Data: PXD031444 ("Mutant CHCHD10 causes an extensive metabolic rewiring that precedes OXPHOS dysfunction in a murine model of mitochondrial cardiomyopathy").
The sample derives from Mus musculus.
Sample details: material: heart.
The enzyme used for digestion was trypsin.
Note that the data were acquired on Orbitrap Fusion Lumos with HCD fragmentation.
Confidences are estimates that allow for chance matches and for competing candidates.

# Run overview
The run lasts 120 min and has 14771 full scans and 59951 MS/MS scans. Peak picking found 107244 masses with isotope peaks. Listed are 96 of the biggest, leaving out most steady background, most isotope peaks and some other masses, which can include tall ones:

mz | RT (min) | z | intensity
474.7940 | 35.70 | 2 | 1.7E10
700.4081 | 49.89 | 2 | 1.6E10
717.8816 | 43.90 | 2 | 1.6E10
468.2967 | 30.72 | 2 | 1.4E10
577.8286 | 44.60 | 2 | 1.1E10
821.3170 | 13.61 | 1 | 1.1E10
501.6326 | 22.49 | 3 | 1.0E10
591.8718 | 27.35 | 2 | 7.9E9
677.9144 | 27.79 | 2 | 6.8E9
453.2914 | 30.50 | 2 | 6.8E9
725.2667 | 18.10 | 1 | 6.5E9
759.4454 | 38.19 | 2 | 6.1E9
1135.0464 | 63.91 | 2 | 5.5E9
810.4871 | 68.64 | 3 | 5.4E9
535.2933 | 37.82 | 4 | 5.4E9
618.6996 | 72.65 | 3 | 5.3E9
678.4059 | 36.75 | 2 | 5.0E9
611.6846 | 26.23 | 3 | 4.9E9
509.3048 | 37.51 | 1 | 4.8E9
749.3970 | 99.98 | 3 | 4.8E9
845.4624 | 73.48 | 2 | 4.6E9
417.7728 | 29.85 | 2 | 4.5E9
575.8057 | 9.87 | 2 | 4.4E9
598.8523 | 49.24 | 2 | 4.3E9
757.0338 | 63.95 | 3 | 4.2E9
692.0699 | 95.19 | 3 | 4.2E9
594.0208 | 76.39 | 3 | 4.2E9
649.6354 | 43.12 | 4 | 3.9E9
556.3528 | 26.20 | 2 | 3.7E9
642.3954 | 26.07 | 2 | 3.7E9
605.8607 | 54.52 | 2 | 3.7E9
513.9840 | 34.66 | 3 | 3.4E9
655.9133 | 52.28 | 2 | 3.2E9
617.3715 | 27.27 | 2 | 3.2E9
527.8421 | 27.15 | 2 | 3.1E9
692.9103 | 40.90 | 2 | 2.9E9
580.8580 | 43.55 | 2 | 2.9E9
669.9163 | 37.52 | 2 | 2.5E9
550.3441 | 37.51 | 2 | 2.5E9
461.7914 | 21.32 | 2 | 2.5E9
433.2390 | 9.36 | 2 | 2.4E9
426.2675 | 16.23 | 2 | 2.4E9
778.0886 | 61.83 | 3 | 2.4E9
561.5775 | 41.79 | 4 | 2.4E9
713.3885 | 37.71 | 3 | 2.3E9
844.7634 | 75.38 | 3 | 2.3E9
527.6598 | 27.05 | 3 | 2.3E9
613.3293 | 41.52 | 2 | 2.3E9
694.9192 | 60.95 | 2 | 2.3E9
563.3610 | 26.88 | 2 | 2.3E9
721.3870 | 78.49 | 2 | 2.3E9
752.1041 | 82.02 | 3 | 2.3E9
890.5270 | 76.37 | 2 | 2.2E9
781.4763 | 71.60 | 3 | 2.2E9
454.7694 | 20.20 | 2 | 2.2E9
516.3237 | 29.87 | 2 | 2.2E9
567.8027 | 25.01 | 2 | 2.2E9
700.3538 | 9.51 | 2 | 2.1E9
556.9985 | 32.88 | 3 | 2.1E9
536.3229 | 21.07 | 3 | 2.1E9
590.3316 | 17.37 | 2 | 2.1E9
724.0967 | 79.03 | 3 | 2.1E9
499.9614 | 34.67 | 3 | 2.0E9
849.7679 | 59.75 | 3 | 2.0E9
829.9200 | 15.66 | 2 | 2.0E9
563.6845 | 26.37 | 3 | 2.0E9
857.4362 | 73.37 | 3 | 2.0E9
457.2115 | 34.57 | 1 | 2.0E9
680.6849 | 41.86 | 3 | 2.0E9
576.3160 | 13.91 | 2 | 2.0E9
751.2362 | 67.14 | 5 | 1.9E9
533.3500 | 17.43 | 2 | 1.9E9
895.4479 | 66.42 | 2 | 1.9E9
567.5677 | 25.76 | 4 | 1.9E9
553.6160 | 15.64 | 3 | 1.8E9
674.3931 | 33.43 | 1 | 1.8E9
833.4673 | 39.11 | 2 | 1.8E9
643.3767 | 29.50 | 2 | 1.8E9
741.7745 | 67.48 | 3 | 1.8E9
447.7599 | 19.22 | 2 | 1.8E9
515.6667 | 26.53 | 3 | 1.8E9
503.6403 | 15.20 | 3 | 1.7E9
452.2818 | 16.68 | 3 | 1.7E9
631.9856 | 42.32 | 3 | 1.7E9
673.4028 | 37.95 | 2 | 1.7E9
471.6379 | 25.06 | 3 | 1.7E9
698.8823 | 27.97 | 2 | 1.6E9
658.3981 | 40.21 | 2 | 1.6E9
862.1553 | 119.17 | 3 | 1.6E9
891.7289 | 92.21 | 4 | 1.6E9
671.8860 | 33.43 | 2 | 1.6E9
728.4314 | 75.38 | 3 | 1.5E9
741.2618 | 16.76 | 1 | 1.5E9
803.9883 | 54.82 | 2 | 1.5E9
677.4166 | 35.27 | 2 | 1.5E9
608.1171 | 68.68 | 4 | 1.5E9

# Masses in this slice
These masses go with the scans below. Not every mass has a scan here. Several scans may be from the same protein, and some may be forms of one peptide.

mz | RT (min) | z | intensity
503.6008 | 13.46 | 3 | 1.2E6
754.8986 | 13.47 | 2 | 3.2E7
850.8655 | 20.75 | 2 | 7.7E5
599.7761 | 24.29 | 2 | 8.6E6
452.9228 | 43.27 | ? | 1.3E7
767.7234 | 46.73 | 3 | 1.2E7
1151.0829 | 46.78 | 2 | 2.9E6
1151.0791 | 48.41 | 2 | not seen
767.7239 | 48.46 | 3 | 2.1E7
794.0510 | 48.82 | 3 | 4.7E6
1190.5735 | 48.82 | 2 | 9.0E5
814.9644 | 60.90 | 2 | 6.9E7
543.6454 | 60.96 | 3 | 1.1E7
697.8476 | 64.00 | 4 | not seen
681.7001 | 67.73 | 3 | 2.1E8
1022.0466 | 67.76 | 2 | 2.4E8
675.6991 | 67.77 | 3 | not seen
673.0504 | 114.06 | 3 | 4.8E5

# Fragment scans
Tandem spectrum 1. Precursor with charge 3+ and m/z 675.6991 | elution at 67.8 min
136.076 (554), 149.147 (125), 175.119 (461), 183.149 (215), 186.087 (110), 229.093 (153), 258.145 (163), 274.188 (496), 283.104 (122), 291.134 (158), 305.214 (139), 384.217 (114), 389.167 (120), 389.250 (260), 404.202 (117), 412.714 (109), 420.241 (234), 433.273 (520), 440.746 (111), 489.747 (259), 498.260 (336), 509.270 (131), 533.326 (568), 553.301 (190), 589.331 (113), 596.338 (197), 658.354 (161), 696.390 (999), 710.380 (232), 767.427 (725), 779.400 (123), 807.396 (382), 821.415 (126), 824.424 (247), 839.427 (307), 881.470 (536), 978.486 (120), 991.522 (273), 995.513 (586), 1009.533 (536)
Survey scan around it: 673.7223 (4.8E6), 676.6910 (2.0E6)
Candidates: no confident match

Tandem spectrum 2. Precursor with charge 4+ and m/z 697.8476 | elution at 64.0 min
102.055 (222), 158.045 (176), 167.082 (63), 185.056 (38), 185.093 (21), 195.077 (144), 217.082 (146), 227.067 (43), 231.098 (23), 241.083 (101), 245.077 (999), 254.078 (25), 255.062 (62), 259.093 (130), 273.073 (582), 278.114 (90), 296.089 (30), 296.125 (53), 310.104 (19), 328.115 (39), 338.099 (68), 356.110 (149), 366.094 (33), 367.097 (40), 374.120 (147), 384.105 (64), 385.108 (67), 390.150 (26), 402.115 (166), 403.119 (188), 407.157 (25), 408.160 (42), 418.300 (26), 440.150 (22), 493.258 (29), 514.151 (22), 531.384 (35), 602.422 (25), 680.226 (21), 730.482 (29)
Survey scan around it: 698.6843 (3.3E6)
Candidates:
- [TMTpro]-ILAQM[Oxidation]TGTEYMQDPDEEALRR picked at isotope +1 (0.35)
- [TMTpro]-ILAQMTGTEYM[Oxidation]QDPDEEALRR picked at isotope +1 (0.30)
Too few site-determining ions to place the modification firmly.
Protein: LIM domain-binding protein 3 (Ldb3, Q9JKS4), if the peptide is right
What each peak is for the leading candidate: 102.055: imm. E; 531.384: b2; 493.258: y8++; 730.482: b4; 418.300: b1; 602.422: b3

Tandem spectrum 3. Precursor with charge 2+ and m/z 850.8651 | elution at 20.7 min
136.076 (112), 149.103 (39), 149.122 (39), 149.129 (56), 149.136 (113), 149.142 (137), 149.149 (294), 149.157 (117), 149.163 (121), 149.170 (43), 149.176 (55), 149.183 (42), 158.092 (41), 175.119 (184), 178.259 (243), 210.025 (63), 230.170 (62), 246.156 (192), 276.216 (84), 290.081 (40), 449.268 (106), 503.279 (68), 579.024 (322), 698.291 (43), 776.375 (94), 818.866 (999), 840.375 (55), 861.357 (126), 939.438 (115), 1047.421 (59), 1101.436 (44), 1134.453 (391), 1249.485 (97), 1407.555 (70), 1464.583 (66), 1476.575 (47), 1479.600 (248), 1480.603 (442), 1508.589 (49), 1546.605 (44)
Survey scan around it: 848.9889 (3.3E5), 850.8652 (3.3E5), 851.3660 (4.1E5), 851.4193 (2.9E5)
Candidates:
- [TMTpro]-M[Oxidation]DSGEYYC[Carbamidomethyl]EAR (0.99)
Protein: Junctional adhesion molecule B (Jam2, Q9JI59)
What each peak is: 818.866: precursor-CH4SO++; 1134.453: y9; 246.156: y2; 175.119: y1; 861.357: y6; 939.438: b6-CH4SO; 136.076: imm. Y; 1249.485: y10; 776.375: b5-CH4SO; 503.279: b2-CH4SO; 1047.421: y8; 840.375: b5; 1508.589: b10-H2O; 698.291: y5; 158.092: y1-NH3

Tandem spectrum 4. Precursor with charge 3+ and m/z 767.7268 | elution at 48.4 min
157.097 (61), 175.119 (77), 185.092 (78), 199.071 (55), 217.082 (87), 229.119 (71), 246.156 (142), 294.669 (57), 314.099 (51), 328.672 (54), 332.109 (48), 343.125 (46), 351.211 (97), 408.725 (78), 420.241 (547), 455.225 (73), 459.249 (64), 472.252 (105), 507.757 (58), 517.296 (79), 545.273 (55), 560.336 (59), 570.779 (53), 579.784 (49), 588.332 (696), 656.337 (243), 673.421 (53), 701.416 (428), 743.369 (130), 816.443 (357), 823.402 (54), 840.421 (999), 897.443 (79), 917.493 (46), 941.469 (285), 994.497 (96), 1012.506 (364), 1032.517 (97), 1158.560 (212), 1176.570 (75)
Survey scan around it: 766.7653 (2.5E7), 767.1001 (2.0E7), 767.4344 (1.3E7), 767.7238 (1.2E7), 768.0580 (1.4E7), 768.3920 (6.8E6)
Candidates:
- [TMTpro]-DPALDTN[Deamidated]GSLATPSPSPEAR (0.99)
Protein: LIM domain-binding protein 3 (Ldb3, Q9JKS4)
What each peak is: 840.421: y8; 588.332: b3; 420.241: b1; 701.416: b4; 1012.506: y10; 816.443: b5; 941.469: y9; 656.337: y6; 1158.560: b9-H2O; 246.156: y2; 743.369: y7; 472.252: y4; 1032.517: b7; 994.497: y10-H2O; 217.082: DT internal; 517.296: b2; 185.092: PS internal; 175.119: y1; 1176.570: b9; 455.225: y4-NH3; 229.119: LD internal; 157.097: PS-CO internal; 560.336: a3; 199.071: DT-H2O internal; 328.672: y6++; 823.402: y8-NH3; 673.421: a4; 314.099: DTN[Deamidated]-H2O internal; 332.109: DTN[Deamidated] internal; 917.493: b6

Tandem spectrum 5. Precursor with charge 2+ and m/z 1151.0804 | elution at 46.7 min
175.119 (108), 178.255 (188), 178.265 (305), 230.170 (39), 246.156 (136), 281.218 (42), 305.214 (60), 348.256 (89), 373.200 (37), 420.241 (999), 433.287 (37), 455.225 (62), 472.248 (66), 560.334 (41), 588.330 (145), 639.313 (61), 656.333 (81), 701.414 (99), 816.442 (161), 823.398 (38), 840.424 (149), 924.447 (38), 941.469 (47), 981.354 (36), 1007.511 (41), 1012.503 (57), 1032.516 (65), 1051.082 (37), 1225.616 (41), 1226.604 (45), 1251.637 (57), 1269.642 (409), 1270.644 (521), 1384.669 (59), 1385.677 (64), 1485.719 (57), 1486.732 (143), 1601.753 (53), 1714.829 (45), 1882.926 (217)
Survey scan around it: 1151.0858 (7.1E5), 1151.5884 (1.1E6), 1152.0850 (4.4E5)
Same neutral mass as scan 4, at another charge, but 2 min earlier. Recurring here: that scan's b7, y1, y2, y4, y6, y8, y9 and y10.
Candidates:
- [TMTpro]-DPALDTN[Deamidated]GSLATPSPSPEAR (0.99)
Protein: LIM domain-binding protein 3 (Ldb3, Q9JKS4)
What each peak is: 420.241: b1; 1270.644: y13 13C; 1269.642: y13; 816.442: b5; 840.424: y8; 588.330: b3; 246.156: y2; 175.119: y1; 701.414: b4; 656.333: y6; 472.248: y4; 1032.516: b7; 1385.677: y14 13C; 455.225: y4-NH3; 639.313: y6-NH3; 305.214: intact tag; 1384.669: y14; 1485.719: y15; 1012.503: y10; 1251.637: y13-H2O; 941.469: y9; 560.334: a3; 924.447: y9-NH3; 823.398: y8-NH3

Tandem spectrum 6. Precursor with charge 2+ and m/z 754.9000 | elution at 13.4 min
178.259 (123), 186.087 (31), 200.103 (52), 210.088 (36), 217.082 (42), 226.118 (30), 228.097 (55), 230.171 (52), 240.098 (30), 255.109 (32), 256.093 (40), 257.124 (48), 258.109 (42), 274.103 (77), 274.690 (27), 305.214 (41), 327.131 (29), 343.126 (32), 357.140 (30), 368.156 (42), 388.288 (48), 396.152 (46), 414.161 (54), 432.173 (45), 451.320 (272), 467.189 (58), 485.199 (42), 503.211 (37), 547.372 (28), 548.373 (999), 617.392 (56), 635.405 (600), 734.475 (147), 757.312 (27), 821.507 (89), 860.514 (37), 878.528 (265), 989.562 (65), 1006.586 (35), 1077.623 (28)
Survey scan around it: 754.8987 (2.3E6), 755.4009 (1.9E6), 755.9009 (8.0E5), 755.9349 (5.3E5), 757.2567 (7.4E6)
Candidates:
- ASSEGAQGSVSPK[TMTpro] (0.99)
Protein: LIM domain-binding protein 3 (Ldb3, Q9JKS4)
What each peak is: 548.373: y2; 635.405: y3; 451.320: y1; 878.528: y6; 734.475: y4; 821.507: y5; 274.103: SEG internal; 989.562: y7-NH3; 617.392: y3-H2O; 228.097: b3-H2O; 414.161: b5-H2O; 200.103: AQ internal; 257.124: GAQ internal; 432.173: b5; 485.199: b6-H2O; 217.082: SE internal; 258.109: EGA internal; 305.214: intact tag; 256.093: SEG-H2O internal; 503.211: b6; 860.514: y6-H2O; 1006.586: y7; 186.087: QG internal; 357.140: b4-H2O; 240.098: EGA-H2O internal; 1077.623: y8; 757.312: b9-H2O

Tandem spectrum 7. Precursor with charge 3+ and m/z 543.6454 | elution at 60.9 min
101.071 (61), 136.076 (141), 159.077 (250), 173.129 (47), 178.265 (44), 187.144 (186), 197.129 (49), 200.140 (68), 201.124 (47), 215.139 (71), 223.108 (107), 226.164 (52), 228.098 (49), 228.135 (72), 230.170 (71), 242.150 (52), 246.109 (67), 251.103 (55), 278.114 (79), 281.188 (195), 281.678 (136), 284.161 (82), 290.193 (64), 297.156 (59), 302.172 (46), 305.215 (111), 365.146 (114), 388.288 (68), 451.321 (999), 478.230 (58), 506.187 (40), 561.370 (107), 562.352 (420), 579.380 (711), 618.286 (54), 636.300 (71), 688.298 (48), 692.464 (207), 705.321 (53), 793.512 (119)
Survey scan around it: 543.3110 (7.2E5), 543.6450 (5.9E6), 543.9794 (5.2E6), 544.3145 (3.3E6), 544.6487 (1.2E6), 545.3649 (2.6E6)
Candidates:
- SASYNLSLTLQK[TMTpro] (0.99)
Protein: LIM domain-binding protein 3 (Ldb3, Q9JKS4)
What each peak is: 451.321: y1; 579.380: y2; 562.352: y2-NH3; 159.077: b2; 692.464: y3; 187.144: LT-CO internal; 136.076: imm. Y; 281.678: y2-NH3++; 793.512: y4; 365.146: SYN internal; 305.215: intact tag; 223.108: SY-CO internal; 561.370: y2-H2O; 284.161: SLT-H2O internal; 278.114: YN internal; 228.135: NL internal; 636.300: b6; 215.139: LT internal; 200.140: NL-CO internal; 246.109: b3; 290.193: y2++; 101.071: imm. Q; 478.230: SYNL internal; 251.103: SY internal; 618.286: b6-H2O; 705.321: b7-H2O; 226.164: y1++; 242.150: LQ internal; 228.098: b3-H2O; 197.129: LT-H2O internal; 173.129: LS-CO internal; 201.124: LS internal; 302.172: SLT internal; 506.187: b5-NH3

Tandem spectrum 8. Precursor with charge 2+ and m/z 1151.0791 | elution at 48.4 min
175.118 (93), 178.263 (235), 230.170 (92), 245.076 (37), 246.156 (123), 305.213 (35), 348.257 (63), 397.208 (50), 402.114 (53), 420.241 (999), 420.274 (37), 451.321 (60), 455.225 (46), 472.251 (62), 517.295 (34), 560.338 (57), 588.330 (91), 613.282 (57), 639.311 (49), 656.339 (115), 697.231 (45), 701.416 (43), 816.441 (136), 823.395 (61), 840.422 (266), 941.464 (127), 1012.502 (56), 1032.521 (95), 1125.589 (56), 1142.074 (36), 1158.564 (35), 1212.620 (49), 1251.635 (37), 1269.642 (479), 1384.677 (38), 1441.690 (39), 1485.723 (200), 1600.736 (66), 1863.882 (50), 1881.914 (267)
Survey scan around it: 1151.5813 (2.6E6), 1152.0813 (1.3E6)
The same precursor as scan 5, but 2 min later. Shared peaks include scan 5's y4, y6, y8, y9, y10, y13, y14 and y15.
Candidates:
- [TMTpro]-DPALDTN[Deamidated]GSLATPSPSPEAR (0.99)
Protein: LIM domain-binding protein 3 (Ldb3, Q9JKS4)
What each peak is: 420.241: b1; 1269.642: y13; 1881.914: y19; 840.422: y8; 1485.723: y15; 816.441: b5; 941.464: y9; 246.156: y2; 656.339: y6; 1032.521: b7; 175.118: y1; 588.330: b3; 1600.736: y16; 472.251: y4; 823.395: y8-NH3; 560.338: a3; 613.282: PALDTN[Deamidated] internal; 1125.589: y11; 1012.502: y10; 397.208: PALD internal; 1212.620: y12; 639.311: y6-NH3; 455.225: y4-NH3; 701.416: b4; 1384.677: y14; 1251.635: y13-H2O; 1142.074: precursor-H2O++; 1158.564: b9-H2O; 305.213: intact tag; 517.295: b2

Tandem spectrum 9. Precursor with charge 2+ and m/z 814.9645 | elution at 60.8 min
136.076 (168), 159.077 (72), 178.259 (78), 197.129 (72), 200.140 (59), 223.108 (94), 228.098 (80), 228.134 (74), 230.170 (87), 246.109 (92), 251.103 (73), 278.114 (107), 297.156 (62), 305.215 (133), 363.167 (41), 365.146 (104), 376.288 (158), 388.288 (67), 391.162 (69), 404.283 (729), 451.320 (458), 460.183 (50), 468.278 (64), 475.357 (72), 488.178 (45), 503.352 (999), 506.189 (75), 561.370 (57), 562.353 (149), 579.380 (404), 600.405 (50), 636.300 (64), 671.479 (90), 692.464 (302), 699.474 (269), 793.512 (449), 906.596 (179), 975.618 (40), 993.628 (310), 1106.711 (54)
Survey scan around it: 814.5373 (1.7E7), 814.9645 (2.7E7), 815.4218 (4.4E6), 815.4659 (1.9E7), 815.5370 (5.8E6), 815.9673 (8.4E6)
Same neutral mass as scan 7, in a different charge state and at about the same time. Recurring here: that scan's b2, b3, b6, y1, y2, y3 and y4.
Candidates:
- SASYNLSLTLQK[TMTpro] (0.99)
Protein: LIM domain-binding protein 3 (Ldb3, Q9JKS4)
What each peak is: 451.320: y1; 793.512: y4; 579.380: y2; 993.628: y6; 692.464: y3; 906.596: y5; 136.076: imm. Y; 562.353: y2-NH3; 305.215: intact tag; 278.114: YN internal; 365.146: SYN internal; 223.108: SY-CO internal; 246.109: b3; 228.098: b3-H2O; 506.189: b5-NH3; 228.134: NL internal; 251.103: SY internal; 159.077: b2; 391.162: b4-H2O; 636.300: b6; 200.140: NL-CO internal; 561.370: y2-H2O; 1106.711: y7; 975.618: y6-H2O

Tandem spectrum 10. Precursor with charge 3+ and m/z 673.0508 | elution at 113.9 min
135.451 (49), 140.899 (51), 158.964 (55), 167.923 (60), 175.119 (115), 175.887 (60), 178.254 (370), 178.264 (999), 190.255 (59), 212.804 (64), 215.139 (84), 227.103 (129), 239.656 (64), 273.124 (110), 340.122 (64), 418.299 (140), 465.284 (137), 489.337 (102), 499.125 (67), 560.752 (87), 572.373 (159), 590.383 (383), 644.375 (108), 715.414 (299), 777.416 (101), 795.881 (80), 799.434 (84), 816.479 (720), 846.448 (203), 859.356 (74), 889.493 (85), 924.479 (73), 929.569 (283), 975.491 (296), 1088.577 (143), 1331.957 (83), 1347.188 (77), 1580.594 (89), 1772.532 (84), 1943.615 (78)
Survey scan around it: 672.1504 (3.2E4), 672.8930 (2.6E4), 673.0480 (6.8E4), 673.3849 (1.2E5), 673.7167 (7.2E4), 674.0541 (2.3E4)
Candidates:
- [TMTpro]-LATPELLEMAQVLER (0.99)
Protein: eEF1A lysine and N-terminal methyltransferase (Mettl13, Q91YR5)
What each peak is: 816.479: b5; 590.383: b3; 715.414: y6; 975.491: y8; 929.569: b6; 846.448: y7; 572.373: b3-H2O; 1088.577: y9; 418.299: b1; 227.103: PE internal; 175.119: y1; 644.375: y5; 489.337: b2

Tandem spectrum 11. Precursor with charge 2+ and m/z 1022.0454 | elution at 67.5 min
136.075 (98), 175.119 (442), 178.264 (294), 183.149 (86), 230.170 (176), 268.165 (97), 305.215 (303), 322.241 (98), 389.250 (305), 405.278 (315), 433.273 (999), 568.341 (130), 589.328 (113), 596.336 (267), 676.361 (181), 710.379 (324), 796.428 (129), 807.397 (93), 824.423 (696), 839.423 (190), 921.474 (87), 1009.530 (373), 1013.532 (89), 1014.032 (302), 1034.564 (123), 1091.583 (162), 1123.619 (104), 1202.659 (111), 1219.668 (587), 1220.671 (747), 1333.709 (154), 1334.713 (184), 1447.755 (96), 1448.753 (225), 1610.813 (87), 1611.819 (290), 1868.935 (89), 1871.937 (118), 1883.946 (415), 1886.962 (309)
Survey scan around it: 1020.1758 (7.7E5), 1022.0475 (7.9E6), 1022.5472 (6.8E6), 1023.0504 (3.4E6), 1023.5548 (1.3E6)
Candidates:
- [TMTpro]-QYNNPIGLYSAETLR (0.99)
Protein: LIM domain-binding protein 3 (Ldb3, Q9JKS4)
What each peak is: 433.273: b1; 1220.671: y11 13C; 824.423: b4; 1219.668: y11; 175.119: y1; 1009.530: y9; 710.379: b3; 405.278: a1; 389.250: y3; 305.215: intact tag; 596.336: b2; 839.423: y7; 1334.713: y12 13C; 676.361: y6; 1091.583: b7; 1333.709: y12; 568.341: a2; 796.428: a4; 1034.564: b6; 589.328: y5; 136.075: imm. Y; 268.165: PIG internal; 1447.755: y13; 807.397: b4-NH3; 1013.532: precursor-NH3++; 1610.813: y14; 921.474: b5

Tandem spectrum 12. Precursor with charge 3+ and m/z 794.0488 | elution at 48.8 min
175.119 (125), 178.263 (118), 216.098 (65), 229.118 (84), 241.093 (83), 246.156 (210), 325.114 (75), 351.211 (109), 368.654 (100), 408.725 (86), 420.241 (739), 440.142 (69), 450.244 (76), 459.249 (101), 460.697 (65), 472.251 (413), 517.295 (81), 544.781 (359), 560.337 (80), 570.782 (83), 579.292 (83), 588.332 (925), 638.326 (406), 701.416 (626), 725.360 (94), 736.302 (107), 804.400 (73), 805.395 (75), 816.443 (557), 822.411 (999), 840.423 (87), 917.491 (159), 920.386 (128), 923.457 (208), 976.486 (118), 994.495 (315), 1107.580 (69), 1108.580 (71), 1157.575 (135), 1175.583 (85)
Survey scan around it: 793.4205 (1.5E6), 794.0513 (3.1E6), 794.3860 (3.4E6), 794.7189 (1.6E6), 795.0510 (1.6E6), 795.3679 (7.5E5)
Compared with scan 4, this peptide measures about 78.97 Da heavier. The peaks in common include scan 4's b2, b3, b4, b5, b6, y1, y2 and y4.
Candidates:
- [TMTpro]-DPALDTNGSLATPSPS[Phospho]PEAR (0.99)
Protein: LIM domain-binding protein 3 (Ldb3, Q9JKS4)
What each peak is: 822.411: y8-H3PO4; 588.332: b3; 420.241: b1; 701.416: b4; 816.443: b5; 472.251: y4; 638.326: y6-H3PO4; 994.495: y10-H3PO4; 246.156: y2; 923.457: y9-H3PO4; 917.491: b6; 1157.575: b9-H2O; 920.386: y8; 175.119: y1; 736.302: y6; 368.654: y6++; 725.360: y7-H3PO4; 1175.583: b9; 229.118: LD internal; 517.295: b2; 560.337: a3; 1108.580: y11-H3PO4 13C; 1107.580: y11-H3PO4; 460.697: y8++; 216.098: TN internal

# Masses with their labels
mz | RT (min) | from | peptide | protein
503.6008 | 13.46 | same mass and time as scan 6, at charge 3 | ASSEGAQGSVSPK[TMTpro] | Ldb3
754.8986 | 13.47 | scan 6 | ASSEGAQGSVSPK[TMTpro] | Ldb3
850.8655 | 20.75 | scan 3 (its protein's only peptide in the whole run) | [TMTpro]-M[Oxidation]DSGEYYC[Carbamidomethyl]EAR | Jam2 (rests on one peptide)
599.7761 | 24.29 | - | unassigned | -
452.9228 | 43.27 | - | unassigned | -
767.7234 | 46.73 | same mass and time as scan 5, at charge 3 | [TMTpro]-DPALDTN[Deamidated]GSLATPSPSPEAR | Ldb3
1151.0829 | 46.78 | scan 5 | [TMTpro]-DPALDTN[Deamidated]GSLATPSPSPEAR | Ldb3
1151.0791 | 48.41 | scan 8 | [TMTpro]-DPALDTN[Deamidated]GSLATPSPSPEAR | Ldb3
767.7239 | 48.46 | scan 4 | [TMTpro]-DPALDTN[Deamidated]GSLATPSPSPEAR | Ldb3
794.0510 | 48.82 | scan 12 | [TMTpro]-DPALDTNGSLATPSPS[Phospho]PEAR | Ldb3
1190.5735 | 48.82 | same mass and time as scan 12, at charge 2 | [TMTpro]-DPALDTNGSLATPSPS[Phospho]PEAR | Ldb3
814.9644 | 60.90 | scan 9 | SASYNLSLTLQK[TMTpro] | Ldb3
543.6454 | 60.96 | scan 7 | SASYNLSLTLQK[TMTpro] | Ldb3
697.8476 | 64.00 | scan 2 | [TMTpro]-ILAQM[Oxidation]TGTEYMQDPDEEALRR picked at isotope +1 (only a guess) | Ldb3, if the peptide is right
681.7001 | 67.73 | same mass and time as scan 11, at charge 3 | [TMTpro]-QYNNPIGLYSAETLR | Ldb3
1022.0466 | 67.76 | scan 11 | [TMTpro]-QYNNPIGLYSAETLR | Ldb3
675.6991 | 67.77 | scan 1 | unassigned | -
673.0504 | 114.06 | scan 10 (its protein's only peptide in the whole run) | [TMTpro]-LATPELLEMAQVLER | Mettl13 (rests on one peptide)

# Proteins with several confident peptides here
- Scans 4, 5, 6, 7, 8, 9, 11 and 12: 4 peptides of LIM domain-binding protein 3 (Ldb3, Q9JKS4). These scans cover residues 71-82, 108-127, 169-181 and 191-205 of its 723 residues. Scan 2 may belong here too.